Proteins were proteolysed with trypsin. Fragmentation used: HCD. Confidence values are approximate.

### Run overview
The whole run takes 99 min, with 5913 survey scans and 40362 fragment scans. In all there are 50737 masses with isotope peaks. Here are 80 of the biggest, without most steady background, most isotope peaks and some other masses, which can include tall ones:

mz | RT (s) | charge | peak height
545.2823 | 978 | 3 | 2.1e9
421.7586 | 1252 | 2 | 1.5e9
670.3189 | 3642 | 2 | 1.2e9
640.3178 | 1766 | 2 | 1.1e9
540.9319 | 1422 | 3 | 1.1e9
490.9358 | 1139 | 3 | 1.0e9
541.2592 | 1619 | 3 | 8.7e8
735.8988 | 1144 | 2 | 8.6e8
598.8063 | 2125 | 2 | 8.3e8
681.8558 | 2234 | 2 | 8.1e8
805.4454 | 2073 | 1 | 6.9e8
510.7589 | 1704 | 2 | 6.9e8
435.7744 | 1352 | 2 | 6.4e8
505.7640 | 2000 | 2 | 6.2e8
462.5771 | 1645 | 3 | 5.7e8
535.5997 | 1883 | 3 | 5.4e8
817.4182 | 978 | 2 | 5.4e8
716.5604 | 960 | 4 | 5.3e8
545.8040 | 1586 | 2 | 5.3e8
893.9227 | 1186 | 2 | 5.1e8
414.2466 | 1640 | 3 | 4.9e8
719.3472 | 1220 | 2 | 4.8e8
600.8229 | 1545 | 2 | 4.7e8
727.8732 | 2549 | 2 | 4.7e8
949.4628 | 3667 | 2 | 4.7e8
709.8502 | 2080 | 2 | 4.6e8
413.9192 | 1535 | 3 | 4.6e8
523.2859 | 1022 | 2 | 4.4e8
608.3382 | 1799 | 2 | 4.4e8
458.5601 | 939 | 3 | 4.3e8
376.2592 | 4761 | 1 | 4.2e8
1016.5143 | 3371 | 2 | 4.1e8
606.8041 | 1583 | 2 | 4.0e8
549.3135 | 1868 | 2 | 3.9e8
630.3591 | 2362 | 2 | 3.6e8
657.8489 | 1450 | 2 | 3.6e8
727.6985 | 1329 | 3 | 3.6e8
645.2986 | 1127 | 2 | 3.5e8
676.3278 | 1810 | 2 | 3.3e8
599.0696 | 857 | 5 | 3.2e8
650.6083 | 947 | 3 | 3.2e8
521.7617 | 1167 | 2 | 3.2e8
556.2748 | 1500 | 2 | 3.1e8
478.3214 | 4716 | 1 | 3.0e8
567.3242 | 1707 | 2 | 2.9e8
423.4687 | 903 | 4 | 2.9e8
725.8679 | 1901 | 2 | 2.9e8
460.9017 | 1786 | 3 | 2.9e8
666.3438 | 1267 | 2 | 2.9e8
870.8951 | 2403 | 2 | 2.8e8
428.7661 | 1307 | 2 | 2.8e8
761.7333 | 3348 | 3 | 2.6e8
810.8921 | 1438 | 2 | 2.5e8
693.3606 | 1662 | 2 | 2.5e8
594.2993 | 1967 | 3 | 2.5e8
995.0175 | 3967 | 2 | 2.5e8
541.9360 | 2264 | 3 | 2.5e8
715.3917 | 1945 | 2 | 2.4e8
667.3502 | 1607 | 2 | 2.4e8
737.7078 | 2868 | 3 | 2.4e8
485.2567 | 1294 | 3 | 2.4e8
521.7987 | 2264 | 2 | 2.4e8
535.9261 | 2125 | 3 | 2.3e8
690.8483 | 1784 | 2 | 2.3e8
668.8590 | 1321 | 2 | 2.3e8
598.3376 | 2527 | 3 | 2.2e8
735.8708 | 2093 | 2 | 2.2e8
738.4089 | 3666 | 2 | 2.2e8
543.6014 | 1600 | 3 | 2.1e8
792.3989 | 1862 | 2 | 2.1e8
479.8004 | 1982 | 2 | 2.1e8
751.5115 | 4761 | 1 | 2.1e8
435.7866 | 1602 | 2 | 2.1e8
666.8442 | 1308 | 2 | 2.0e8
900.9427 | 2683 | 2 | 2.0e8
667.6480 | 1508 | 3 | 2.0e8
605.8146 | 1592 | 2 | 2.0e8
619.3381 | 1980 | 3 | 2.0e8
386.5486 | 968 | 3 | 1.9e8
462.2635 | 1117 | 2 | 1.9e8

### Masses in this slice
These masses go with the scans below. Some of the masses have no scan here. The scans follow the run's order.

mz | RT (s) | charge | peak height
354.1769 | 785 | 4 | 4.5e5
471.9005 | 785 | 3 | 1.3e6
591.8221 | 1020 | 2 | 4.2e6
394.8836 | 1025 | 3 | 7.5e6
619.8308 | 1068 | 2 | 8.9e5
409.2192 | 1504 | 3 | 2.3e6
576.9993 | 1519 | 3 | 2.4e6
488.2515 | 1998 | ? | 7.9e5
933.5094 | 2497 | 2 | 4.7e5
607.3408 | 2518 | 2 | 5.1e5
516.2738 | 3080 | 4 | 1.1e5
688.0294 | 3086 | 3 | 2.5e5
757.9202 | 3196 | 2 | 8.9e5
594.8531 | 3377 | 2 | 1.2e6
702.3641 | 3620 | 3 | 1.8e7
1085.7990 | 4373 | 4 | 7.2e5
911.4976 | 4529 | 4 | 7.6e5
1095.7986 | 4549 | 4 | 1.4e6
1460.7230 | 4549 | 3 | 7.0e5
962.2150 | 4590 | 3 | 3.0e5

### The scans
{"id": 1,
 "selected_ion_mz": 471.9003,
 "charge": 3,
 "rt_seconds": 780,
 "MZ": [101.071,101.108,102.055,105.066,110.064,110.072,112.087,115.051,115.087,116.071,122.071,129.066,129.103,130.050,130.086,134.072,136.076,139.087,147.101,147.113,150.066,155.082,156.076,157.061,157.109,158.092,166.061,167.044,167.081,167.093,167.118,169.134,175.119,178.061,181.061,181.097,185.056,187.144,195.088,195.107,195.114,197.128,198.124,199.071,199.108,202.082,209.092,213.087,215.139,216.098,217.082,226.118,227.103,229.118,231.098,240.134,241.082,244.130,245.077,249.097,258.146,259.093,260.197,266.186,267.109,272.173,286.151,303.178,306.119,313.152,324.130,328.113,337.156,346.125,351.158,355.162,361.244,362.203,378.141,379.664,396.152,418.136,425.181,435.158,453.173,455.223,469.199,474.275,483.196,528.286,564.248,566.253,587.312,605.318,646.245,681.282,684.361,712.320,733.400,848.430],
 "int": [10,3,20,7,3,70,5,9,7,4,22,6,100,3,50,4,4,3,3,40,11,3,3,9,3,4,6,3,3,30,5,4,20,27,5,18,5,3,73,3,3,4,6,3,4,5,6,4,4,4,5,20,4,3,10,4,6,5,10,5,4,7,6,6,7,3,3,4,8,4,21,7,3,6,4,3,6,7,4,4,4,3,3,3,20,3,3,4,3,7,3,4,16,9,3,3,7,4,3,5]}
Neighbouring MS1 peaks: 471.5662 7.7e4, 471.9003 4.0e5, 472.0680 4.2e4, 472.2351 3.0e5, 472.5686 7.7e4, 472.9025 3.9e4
Fragment matches:
- 147.113: y1
- 260.197: y2
- 361.244: y3
- 605.318: y5
- 733.400: y6
- 848.430: y7
- 195.088: b2
- 324.130: b3
- 453.173: b4
- 566.253: b5
- 681.282: b6
- 129.103: y1-H2O
- 130.086: y1-NH3
- 587.312: y5-H2O
- 306.119: b3-H2O
- 435.158: b4-H2O
- 167.093: a2
- 425.181: a4
- 328.113: int. DET-H2O
- 346.125: int. DET
- 378.141: int. HEE-H2O
- 396.152: int. HEE
- 101.108: immonium K
- 102.055: immonium E
- 110.072: immonium H
Rank 1: GHEEIDKDETLK - 99%

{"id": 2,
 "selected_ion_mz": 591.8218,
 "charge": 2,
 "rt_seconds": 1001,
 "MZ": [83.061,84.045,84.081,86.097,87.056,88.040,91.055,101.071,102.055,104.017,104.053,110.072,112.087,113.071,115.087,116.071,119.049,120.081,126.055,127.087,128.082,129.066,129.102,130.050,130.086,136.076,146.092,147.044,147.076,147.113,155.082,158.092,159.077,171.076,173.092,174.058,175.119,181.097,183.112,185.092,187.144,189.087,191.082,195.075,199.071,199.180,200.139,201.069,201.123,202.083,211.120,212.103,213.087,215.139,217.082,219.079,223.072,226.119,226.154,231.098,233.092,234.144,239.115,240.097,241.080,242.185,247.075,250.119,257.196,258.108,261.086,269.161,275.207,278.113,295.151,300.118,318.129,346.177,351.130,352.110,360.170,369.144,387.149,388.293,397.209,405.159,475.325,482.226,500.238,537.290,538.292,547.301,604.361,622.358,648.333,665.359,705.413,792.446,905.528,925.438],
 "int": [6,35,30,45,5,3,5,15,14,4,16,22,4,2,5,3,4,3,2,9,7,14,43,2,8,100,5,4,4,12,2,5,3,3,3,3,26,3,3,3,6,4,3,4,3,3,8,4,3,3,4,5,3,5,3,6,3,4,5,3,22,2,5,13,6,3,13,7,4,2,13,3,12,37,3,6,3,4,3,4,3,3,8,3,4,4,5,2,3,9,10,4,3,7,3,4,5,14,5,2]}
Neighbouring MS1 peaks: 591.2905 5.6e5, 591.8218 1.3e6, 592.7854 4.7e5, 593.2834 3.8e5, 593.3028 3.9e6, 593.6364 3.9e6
Fragment matches:
- 147.113: y1
- 275.207: y2
- 388.293: y3
- 475.325: y4
- 604.361: y5
- 705.413: y6
- 792.446: y7
- 905.528: y8
- 278.113: b2
- 129.102: y1-H2O
- 130.086: y1-NH3
- 257.196: y2-H2O
- 261.086: b2-NH3
- 250.119: a2
- 300.118: int. STE-H2O
- 318.129: int. STE
- 405.159: int. STES
- 84.045: immonium E-H2O
- 84.081: immonium K-NH3
- 86.097: immonium L/I
- 87.056: immonium N
- 102.055: immonium E
- 136.076: immonium Y
Rank 1: YNISTESIKK - 99%

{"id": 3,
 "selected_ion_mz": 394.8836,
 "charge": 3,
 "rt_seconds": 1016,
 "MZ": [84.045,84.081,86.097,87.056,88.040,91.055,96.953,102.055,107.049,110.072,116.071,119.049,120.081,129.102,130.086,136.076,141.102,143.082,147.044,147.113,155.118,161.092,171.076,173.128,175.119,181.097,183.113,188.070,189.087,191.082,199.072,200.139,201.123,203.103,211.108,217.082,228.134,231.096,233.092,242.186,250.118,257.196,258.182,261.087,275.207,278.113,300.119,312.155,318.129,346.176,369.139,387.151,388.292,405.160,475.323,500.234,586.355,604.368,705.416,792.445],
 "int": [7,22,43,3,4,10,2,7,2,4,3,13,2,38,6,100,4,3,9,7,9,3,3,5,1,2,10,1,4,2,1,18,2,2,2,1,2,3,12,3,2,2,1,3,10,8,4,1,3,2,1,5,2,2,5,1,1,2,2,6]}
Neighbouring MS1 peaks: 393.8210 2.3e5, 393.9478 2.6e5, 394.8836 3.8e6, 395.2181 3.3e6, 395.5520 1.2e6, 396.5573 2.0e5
Same neutral mass as scan 2, in a different charge state and at about the same time. Recurring here: scan 2's b2, y1, y2, y3, y4, y5, y6 and y7.
Fragment matches:
- 147.113: y1
- 275.207: y2
- 388.292: y3
- 475.323: y4
- 604.368: y5
- 705.416: y6
- 792.445: y7
- 278.113: b2
- 129.102: y1-H2O
- 130.086: y1-NH3
- 257.196: y2-H2O
- 258.182: y2-NH3
- 586.355: y5-H2O
- 261.087: b2-NH3
- 250.118: a2
- 161.092: int. ST-CO
- 171.076: int. ST-H2O
- 173.128: int. IS-CO
- 183.113: int. IS-H2O
- 189.087: int. ST
- 199.072: int. ES-H2O
- 200.139: int. NI-CO
- 201.123: int. IS
- 203.103: int. TE-CO
- 217.082: int. ES
- 228.134: int. NI
- 231.096: int. TE
- 242.186: int. IK
- 300.119: int. STE-H2O
- 318.129: int. STE
- 405.160: int. STES
- 84.045: immonium E-H2O
- 84.081: immonium K-NH3
- 86.097: immonium L/I
- 87.056: immonium N
- 102.055: immonium E
- 136.076: immonium Y
Rank 1: YNISTESIKK - 99%

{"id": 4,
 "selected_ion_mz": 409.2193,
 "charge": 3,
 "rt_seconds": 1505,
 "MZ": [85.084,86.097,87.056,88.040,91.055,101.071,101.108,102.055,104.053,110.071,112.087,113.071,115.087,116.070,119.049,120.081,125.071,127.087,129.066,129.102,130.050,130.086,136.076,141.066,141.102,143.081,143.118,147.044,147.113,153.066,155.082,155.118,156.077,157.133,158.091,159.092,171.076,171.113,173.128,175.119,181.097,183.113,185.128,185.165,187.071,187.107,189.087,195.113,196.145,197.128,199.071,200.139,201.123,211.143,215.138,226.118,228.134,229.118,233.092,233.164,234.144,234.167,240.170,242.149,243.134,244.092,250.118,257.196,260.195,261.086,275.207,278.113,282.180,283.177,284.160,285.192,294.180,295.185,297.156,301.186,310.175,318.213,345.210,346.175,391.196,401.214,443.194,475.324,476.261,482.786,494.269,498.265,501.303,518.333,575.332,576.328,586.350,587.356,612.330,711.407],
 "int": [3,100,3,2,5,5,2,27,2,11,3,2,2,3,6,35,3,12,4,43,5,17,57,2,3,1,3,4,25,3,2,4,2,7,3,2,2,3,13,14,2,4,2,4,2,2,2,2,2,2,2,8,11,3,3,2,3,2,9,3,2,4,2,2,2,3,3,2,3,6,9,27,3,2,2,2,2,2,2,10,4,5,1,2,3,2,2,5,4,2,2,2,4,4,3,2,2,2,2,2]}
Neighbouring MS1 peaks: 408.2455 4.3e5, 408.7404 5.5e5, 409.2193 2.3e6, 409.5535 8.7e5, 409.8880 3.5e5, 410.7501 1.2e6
Relative to scan 2, this peptide measures about 43.01 Da heavier. Shared peaks include that scan's b2 and y1. Moved by the same mass: scan 2's y2 to 318.213, y4 to 518.333.
Fragment matches:
- 147.113: y1
- 318.213: y2
- 518.333: y4
- 278.113: b2
- 391.196: b3
- 129.102: y1-H2O
- 130.086: y1-NH3
- 301.186: y2-NH3
- 501.303: y4-NH3
- 261.086: b2-NH3
- 250.118: a2
- 171.076: int. ST-H2O
- 173.128: int. IS-CO
- 183.113: int. IS-H2O
- 189.087: int. ST
- 200.139: int. NI-CO
- 201.123: int. IS
- 228.134: int. NI
- 257.196: int. IK[Carbamyl]-CO
- 285.192: int. IK[Carbamyl]
- 86.097: immonium L/I
- 87.056: immonium N
- 101.108: immonium K
- 102.055: immonium E
- 136.076: immonium Y
Rank 1: YNISTESIK[Carbamyl]K - 85% / something unlisted - 15%

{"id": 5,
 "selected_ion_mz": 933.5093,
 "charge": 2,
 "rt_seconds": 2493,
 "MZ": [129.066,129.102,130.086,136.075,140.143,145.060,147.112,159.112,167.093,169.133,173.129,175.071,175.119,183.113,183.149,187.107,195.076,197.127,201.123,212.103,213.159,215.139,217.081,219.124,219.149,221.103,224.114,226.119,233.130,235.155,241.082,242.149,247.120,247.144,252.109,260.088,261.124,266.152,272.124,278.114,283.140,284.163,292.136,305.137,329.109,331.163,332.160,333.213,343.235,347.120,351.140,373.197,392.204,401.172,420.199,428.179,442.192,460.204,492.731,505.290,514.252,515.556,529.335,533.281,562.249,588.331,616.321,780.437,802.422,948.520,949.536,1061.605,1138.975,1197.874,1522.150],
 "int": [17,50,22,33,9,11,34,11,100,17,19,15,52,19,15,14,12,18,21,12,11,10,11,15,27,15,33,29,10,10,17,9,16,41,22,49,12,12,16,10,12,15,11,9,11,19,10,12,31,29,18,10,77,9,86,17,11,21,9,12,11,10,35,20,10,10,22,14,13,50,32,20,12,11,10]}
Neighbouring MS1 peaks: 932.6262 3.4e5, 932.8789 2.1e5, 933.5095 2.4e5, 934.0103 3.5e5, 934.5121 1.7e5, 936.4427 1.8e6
Fragment matches:
- 147.112: y1
- 333.213: y3
- 529.335: y5
- 780.437: y7
- 948.520: y9
- 1061.605: y10
- 201.123: b2
- 460.204: b5
- 129.102: y1-H2O
- 130.086: y1-NH3
- 183.113: b2-H2O
- 442.192: b5-H2O
- 173.129: a2
Rank 1: LSSGDVFVIPAGH[Carbamidomethyl]PVSVK - 40% / something unlisted - 60%

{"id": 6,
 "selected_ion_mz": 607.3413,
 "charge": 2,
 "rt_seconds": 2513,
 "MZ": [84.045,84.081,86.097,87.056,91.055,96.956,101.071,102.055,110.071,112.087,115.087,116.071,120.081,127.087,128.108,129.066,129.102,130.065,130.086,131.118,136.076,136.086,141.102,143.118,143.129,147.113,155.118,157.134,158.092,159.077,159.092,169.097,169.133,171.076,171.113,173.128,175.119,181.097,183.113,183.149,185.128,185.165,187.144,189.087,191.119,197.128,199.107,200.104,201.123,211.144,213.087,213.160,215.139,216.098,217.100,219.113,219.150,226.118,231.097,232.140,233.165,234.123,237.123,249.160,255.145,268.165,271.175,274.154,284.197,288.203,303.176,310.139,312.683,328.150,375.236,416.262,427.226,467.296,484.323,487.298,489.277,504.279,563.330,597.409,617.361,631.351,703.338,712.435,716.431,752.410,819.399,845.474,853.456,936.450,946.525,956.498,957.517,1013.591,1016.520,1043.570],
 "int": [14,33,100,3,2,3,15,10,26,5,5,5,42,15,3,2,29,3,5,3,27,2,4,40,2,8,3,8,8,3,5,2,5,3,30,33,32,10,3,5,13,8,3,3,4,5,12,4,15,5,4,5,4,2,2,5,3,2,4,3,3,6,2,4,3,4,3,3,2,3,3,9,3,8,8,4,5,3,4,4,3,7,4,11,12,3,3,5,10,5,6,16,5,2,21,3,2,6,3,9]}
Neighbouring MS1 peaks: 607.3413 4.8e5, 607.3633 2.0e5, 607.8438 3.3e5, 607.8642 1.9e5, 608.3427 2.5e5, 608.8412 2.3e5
Fragment matches:
- 175.119: y1
- 288.203: y2
- 375.236: y3
- 504.279: y4
- 617.361: y5
- 716.431: y6
- 845.474: y7
- 946.525: y8
- 1043.570: y9
- 171.113: b2
- 268.165: b3
- 158.092: y1-NH3
- 271.175: y2-NH3
- 143.118: a2
- 310.139: int. PTE-H2O
- 328.150: int. PTE
- 84.045: immonium E-H2O
- 86.097: immonium L/I
- 102.055: immonium E
- 112.087: immonium R-NH3
Rank 1: AVPTEVLESIR - 99%

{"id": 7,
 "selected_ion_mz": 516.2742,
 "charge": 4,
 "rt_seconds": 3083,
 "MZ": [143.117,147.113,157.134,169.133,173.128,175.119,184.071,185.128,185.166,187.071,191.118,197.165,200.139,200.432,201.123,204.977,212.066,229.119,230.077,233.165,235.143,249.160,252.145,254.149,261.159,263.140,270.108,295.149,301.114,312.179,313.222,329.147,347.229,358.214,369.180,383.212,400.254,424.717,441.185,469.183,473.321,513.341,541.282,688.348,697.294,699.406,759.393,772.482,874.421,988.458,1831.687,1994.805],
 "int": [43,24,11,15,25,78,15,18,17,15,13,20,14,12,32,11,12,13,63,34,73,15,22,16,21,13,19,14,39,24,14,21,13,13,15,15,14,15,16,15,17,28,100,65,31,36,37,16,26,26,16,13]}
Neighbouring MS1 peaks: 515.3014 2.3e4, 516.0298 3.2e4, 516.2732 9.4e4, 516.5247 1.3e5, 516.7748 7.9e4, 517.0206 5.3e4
Fragment matches:
- 175.119: y1
- 312.179: y2
- 383.212: y3
- 541.282: y5
- 688.348: y6
- 759.393: y7
- 874.421: y8
- 988.458: y9
- 313.222: b3
- 400.254: b4
- 513.341: b5
- 699.406: b7
- 295.149: y2-NH3
- 301.114: int. NDA
- 329.147: int. VND
Rank 1: KLASLADLYVNDAFGTAHR - 99%

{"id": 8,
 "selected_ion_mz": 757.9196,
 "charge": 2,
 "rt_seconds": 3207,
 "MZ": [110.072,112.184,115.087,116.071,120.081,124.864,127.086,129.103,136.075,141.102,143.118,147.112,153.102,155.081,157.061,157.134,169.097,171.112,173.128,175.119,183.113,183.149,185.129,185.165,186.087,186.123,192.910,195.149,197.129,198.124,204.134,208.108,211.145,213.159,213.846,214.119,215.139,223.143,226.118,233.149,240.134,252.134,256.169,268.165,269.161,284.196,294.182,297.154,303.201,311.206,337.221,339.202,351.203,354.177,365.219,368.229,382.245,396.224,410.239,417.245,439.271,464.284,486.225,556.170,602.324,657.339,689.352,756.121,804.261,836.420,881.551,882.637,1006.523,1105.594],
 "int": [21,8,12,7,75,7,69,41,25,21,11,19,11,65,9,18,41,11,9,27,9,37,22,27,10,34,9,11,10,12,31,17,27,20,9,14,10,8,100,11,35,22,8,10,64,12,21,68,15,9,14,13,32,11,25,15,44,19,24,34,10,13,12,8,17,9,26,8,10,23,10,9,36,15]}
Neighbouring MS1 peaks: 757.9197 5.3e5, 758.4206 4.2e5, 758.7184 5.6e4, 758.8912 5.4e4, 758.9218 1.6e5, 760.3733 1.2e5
Fragment matches:
- 147.112: y1
- 204.134: y2
- 303.201: y3
- 417.245: y4
- 602.324: y6
- 689.352: y7
- 836.420: y8
- 1006.523: y10
- 1105.594: y11
- 155.081: b2
- 226.118: b3
- 297.154: b4
- 410.239: b5
- 129.103: y1-H2O
- 186.123: y2-H2O
- 208.108: b3-H2O
- 127.086: a2
- 198.124: a3
- 269.161: a4
- 382.245: a5
- 240.134: int. PAA
- 284.196: int. ALV
- 120.081: immonium F
Rank 1: GPAALVGIFSGQNVGK - 80% / GPAALVGLFSGQNVGK - 15%
The I/L forms fit the peaks equally well.

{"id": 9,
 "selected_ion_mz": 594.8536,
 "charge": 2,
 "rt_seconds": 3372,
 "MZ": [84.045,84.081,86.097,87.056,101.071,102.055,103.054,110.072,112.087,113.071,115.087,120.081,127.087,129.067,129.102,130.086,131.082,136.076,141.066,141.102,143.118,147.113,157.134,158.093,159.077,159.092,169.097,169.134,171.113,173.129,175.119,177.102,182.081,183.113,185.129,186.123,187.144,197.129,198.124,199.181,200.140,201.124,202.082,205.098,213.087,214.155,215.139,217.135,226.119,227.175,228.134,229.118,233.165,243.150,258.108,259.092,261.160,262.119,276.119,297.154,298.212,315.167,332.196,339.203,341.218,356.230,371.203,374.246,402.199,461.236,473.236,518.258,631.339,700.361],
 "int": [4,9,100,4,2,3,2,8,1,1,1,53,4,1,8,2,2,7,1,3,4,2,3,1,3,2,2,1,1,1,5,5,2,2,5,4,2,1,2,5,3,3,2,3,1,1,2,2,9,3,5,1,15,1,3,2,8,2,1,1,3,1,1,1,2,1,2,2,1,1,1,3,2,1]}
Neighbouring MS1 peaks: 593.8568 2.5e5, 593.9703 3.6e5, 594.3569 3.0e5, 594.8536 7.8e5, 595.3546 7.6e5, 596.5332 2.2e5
Fragment matches:
- 276.119: y2
- 461.236: y3
- 518.258: y4
- 631.339: y5
- 261.160: b2
- 374.246: b3
- 258.108: y2-H2O
- 259.092: y2-NH3
- 243.150: b2-H2O
- 356.230: b3-H2O
- 233.165: a2
- 143.118: int. LG-CO
- 157.134: int. LA-CO
- 171.113: int. LG
- 185.129: int. LA
- 199.181: int. IL-CO
- 227.175: int. IL
- 298.212: int. ILA
- 371.203: int. GK[Carbamidomethyl]Q
- 84.045: immonium E-H2O
- 86.097: immonium L/I
- 101.071: immonium Q
- 102.055: immonium E
- 120.081: immonium F
Rank 1: FILALLGK[Carbamidomethyl]QE - 55% / something unlisted - 45%

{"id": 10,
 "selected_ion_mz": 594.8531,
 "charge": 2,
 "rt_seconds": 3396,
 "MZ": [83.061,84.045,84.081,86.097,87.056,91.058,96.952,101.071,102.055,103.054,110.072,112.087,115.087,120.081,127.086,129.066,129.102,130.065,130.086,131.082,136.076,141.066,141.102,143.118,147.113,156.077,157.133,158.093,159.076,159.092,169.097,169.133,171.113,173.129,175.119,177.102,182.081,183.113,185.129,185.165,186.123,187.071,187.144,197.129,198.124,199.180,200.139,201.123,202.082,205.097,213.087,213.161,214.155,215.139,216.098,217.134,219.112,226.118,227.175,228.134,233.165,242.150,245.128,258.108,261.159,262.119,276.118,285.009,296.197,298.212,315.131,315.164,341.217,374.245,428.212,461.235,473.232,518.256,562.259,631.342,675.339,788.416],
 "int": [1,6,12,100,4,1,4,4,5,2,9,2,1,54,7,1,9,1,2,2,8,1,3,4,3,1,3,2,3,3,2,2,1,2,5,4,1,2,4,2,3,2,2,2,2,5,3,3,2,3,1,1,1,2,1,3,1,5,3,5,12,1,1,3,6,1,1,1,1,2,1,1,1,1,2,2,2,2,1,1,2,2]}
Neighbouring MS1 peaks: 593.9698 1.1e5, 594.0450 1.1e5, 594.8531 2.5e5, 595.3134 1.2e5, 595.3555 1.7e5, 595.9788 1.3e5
Fragment matches:
- 276.118: y2
- 461.235: y3
- 518.256: y4
- 631.342: y5
- 261.159: b2
- 374.245: b3
- 258.108: y2-H2O
- 233.165: a2
- 143.118: int. LG-CO
- 157.133: int. LA-CO
- 171.113: int. LG
- 185.129: int. LA
- 199.180: int. IL-CO
- 227.175: int. IL
- 298.212: int. ILA
- 84.045: immonium E-H2O
- 86.097: immonium L/I
- 101.071: immonium Q
- 102.055: immonium E
- 120.081: immonium F
Rank 1: FILALLGK[Carbamidomethyl]QE - 40% / FILALLGKQE[Carbamidomethyl] - 5% / something unlisted - 55%
Too few site-determining ions to place the modification firmly.

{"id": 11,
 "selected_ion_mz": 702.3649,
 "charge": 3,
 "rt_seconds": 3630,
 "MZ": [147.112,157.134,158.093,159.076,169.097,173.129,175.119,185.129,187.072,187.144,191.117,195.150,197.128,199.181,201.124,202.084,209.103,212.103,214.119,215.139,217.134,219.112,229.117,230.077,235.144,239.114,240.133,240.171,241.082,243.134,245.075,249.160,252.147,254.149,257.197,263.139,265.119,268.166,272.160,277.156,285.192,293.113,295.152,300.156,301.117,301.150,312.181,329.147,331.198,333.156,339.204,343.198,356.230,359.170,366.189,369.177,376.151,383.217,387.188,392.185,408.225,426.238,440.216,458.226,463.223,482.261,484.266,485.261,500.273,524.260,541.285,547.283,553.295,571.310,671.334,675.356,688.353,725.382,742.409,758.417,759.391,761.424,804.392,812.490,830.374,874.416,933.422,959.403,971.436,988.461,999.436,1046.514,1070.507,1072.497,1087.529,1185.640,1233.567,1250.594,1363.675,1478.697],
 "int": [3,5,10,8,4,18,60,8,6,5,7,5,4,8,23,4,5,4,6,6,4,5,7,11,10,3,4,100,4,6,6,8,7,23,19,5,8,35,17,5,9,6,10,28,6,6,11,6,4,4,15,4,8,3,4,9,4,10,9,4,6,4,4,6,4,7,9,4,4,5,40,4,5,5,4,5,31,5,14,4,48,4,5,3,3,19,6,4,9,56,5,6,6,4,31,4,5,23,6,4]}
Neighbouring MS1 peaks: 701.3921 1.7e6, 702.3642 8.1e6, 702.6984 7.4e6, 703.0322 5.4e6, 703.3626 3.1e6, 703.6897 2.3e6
Compared with scan 7, this peptide measures about 43.01 Da heavier. Recurring here: that scan's y1, y2, y3, y5, y6, y7, y8 and y9. Moved by the same mass: scan 7's b3 to 356.230, b7 to 742.409.
Fragment matches:
- 175.119: y1
- 312.181: y2
- 383.217: y3
- 484.266: y4
- 541.285: y5
- 688.353: y6
- 759.391: y7
- 874.416: y8
- 988.461: y9
- 1087.529: y10
- 1250.594: y11
- 1363.675: y12
- 1478.697: y13
- 285.192: b2
- 356.230: b3
- 742.409: b7
- 158.093: y1-NH3
- 295.152: y2-NH3
- 366.189: y3-NH3
- 524.260: y5-NH3
- 971.436: y9-NH3
- 1070.507: y10-NH3
- 1233.567: y11-NH3
- 268.166: b2-NH3
- 339.204: b3-NH3
- 426.238: b4-NH3
- 725.382: b7-NH3
- 257.197: a2
- 157.134: int. LA-CO
- 159.076: int. AS
- 173.129: int. SL-CO
- 185.129: int. LA
- 187.072: int. AD
- 191.117: int. AF-CO
- 201.124: int. SL
- 202.084: int. ND-CO
- 209.103: int. AH
- 214.119: int. VN
- 219.112: int. AF
- 229.117: int. DL
- 230.077: int. ND
- 235.144: int. YV-CO
- 249.160: int. LY-CO
- 254.149: int. LAS-H2O
- 263.139: int. YV
- 272.160: int. LAS
- 277.156: int. LY
- 300.156: int. LAD
- 301.117: int. NDA
- 329.147: int. VND
- 343.198: int. ASLA
- 387.188: int. SLAD
- 392.185: int. DLY
- 463.223: int. ADLY
Rank 1: [Carbamyl]-KLASLADLYVNDAFGTAHR - 75% / K[Carbamyl]LASLADLYVNDAFGTAHR - 15%
Too few site-determining ions to place the modification firmly.

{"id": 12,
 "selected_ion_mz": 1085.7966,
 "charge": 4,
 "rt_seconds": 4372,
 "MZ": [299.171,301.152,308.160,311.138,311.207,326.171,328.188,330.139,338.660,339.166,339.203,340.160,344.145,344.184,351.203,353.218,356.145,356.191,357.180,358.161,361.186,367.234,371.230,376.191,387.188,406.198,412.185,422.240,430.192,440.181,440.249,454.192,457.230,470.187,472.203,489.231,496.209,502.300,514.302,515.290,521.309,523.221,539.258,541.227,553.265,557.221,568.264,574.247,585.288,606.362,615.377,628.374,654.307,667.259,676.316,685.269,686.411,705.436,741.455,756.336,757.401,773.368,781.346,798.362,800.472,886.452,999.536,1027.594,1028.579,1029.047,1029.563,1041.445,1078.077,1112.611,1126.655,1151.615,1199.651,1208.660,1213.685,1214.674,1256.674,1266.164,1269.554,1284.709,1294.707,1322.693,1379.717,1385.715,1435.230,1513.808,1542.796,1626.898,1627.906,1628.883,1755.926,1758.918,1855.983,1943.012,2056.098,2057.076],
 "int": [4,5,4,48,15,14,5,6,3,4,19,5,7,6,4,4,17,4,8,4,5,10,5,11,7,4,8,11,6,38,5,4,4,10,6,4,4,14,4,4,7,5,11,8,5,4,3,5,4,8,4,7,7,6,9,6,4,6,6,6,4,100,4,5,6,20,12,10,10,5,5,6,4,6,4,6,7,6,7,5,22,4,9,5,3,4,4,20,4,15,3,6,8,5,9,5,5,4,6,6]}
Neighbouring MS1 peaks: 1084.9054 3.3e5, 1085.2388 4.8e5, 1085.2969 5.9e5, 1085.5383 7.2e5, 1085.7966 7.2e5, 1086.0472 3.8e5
Fragment matches:
- 376.191: y3
- 539.258: y4
- 676.316: y5
- 338.660: y5²⁺
- 773.368: y6
- 387.188: y6²⁺
- 886.452: y7
- 999.536: y8
- 1112.611: y9
- 1199.651: y10
- 1256.674: y11
- 1385.715: y12
- 1513.808: y13
- 1626.898: y14
- 1755.926: y15
- 1078.077: y19²⁺
- 1151.615: y20²⁺
- 1379.717: y24²⁺
- 311.138: b2
- 440.181: b3
- 553.265: b4
- 654.307: b5
- 756.336: y6-NH3
- 1435.230: y25-NH3²⁺
- 412.185: a3
- 301.152: int. VNS
- 326.171: int. EIT-H2O
- 330.139: int. NSQ
- 344.145: int. DLD
- 344.184: int. EIT
- 353.218: int. EIK-H2O
- 356.145: int. PEE
- 361.186: int. FVN
- 371.230: int. EIK
- 406.198: int. YEI
- 430.192: int. NSVE
- 457.230: int. DLDI
- 470.187: int. PEEN
- 472.203: int. QDLD
- 557.221: int. PEENS
- 1627.906: y14+i
Rank 1: FYEITPEENSQLQDLDIFVNSVEIKEGSLLLPHYNSR with an M+3 precursor - 75% / FYEITPEEN[Deamidated]SQLQDLDIFVNSVEIKEGSLLLPHYNSR with an M+2 precursor - 15%
A deamidated peptide is hard to tell from a heavier isotope of the unmodified one.

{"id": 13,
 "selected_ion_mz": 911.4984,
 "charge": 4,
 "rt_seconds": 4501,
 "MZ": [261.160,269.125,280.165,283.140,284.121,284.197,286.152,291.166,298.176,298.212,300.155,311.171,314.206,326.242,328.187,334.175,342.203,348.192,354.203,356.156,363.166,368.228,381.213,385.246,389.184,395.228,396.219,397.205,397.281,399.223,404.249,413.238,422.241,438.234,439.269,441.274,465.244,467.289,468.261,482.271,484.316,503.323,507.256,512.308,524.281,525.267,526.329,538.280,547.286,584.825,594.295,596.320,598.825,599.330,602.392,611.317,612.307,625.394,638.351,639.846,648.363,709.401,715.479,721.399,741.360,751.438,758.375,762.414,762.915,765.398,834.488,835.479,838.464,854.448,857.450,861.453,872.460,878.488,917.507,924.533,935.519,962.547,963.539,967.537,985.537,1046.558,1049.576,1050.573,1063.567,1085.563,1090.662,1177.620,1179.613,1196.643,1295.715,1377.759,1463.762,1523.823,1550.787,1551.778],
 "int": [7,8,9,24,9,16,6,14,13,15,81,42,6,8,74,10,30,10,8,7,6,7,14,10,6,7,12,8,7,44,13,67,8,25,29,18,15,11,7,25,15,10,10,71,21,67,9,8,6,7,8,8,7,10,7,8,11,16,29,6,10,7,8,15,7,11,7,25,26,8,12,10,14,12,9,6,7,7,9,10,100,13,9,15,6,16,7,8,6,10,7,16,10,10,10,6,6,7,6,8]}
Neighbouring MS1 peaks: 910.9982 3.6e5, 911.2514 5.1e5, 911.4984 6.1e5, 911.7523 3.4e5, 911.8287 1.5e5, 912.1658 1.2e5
Fragment matches:
- 381.213: y3
- 438.234: y4
- 525.267: y5
- 638.351: y6
- 751.438: y7
- 838.464: y8
- 328.187: b3
- 441.274: b4
- 512.308: b5
- 625.394: b6
- 507.256: y5-H2O
- 484.316: a5
- 283.140: int. PGQ
- 298.212: int. LAL
- 300.155: int. DLA
- 311.171: int. PVN
- 314.206: int. LLS
- 342.203: int. LDL
- 348.192: int. SFL
- 363.166: int. QSF
- 413.238: int. LDLA
- 524.281: int. PGQLQ
- 611.317: int. PGQLQS
Rank 1: VLDLALPVNRPGQLQSFLLSGSQNQQSILSGFSK with an M+1 precursor - 85% / something unlisted - 15%

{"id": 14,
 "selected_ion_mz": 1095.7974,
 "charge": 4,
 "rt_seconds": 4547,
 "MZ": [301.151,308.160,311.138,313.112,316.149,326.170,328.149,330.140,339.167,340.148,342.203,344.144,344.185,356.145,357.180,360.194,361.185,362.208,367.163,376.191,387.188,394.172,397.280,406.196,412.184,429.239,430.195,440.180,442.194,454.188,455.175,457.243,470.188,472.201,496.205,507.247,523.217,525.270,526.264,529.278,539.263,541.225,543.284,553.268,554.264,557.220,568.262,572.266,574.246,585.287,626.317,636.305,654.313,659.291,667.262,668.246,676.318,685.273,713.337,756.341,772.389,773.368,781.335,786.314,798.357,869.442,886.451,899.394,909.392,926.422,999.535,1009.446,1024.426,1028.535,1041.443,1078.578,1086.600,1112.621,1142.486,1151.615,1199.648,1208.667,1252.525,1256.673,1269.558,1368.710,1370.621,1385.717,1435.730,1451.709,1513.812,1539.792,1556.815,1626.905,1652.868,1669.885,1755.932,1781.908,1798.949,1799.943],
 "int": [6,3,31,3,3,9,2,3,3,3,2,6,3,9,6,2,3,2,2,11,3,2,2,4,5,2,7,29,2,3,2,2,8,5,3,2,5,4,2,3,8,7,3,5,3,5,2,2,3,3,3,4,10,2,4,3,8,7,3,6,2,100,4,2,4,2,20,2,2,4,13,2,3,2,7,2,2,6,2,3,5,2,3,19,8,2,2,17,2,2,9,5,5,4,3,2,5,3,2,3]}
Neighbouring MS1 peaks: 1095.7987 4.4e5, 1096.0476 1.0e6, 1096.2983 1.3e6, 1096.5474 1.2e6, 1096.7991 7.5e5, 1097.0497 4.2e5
Fragment matches: no assignments
Rank 1: unassigned

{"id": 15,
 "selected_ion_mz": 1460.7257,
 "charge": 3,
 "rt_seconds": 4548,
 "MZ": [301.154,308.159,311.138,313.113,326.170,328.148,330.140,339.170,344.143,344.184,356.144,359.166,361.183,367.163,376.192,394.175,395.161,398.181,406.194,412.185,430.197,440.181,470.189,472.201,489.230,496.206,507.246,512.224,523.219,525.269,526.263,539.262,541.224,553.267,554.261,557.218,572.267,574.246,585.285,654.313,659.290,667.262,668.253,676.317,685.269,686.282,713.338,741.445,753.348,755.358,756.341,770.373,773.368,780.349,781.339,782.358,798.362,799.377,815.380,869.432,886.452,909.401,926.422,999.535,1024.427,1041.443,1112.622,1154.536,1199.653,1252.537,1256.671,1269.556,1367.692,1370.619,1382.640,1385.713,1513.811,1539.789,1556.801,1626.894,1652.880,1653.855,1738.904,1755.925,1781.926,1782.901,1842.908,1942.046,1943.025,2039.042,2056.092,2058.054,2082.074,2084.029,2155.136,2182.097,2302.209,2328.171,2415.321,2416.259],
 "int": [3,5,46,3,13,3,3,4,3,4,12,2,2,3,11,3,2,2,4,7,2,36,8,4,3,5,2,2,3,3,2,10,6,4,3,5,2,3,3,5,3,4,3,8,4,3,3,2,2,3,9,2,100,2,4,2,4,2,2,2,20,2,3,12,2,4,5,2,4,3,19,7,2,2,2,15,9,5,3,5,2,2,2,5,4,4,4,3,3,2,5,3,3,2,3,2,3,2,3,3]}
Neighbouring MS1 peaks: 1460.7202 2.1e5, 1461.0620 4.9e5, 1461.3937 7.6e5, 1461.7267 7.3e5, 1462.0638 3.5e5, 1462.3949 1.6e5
Fragment matches: no assignments
Rank 1: unknown

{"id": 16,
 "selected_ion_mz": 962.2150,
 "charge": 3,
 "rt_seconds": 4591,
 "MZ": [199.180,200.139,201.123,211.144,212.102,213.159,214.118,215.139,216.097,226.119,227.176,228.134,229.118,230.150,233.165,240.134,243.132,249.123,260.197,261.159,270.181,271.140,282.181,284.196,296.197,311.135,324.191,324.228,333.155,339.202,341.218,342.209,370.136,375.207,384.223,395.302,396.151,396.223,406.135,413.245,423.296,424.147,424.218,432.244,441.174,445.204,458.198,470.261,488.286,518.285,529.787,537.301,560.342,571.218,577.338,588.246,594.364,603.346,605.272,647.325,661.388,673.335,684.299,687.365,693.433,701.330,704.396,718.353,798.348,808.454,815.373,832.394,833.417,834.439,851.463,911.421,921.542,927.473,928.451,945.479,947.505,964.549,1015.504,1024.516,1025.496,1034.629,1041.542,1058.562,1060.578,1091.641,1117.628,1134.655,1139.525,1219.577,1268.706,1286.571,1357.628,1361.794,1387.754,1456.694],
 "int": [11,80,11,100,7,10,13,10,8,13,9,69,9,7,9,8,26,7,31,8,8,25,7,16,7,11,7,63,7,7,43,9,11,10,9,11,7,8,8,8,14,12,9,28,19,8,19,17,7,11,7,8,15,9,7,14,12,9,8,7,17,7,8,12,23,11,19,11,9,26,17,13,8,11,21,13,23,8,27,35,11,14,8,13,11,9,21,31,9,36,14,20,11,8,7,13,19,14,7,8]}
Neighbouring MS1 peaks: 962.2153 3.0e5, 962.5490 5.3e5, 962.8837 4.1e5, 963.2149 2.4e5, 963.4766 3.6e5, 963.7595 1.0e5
Fragment matches: no assignments
Rank 1: unknown

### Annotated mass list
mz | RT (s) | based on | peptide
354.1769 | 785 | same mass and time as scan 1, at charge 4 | GHEEIDKDETLK
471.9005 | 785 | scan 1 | GHEEIDKDETLK
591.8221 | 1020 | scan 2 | YNISTESIKK
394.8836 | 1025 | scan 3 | YNISTESIKK
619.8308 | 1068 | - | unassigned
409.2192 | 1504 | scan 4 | YNISTESIK[Carbamyl]K
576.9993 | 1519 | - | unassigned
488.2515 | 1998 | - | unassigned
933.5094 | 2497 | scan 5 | LSSGDVFVIPAGH[Carbamidomethyl]PVSVK (only a guess)
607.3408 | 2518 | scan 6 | AVPTEVLESIR
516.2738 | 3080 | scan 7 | KLASLADLYVNDAFGTAHR
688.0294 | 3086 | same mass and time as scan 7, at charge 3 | KLASLADLYVNDAFGTAHR
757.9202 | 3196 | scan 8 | GPAALVGIFSGQNVGK (I or L uncertain)
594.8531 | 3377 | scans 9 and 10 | FILALLGK[Carbamidomethyl]QE (uncertain)
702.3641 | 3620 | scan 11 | [Carbamyl]-KLASLADLYVNDAFGTAHR (site uncertain)
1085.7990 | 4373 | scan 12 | FYEITPEENSQLQDLDIFVNSVEIKEGSLLLPHYNSR with an M+3 precursor (uncertain)
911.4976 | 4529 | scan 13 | VLDLALPVNRPGQLQSFLLSGSQNQQSILSGFSK with an M+1 precursor
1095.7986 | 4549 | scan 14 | unassigned
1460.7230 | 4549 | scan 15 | unassigned
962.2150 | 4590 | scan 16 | unassigned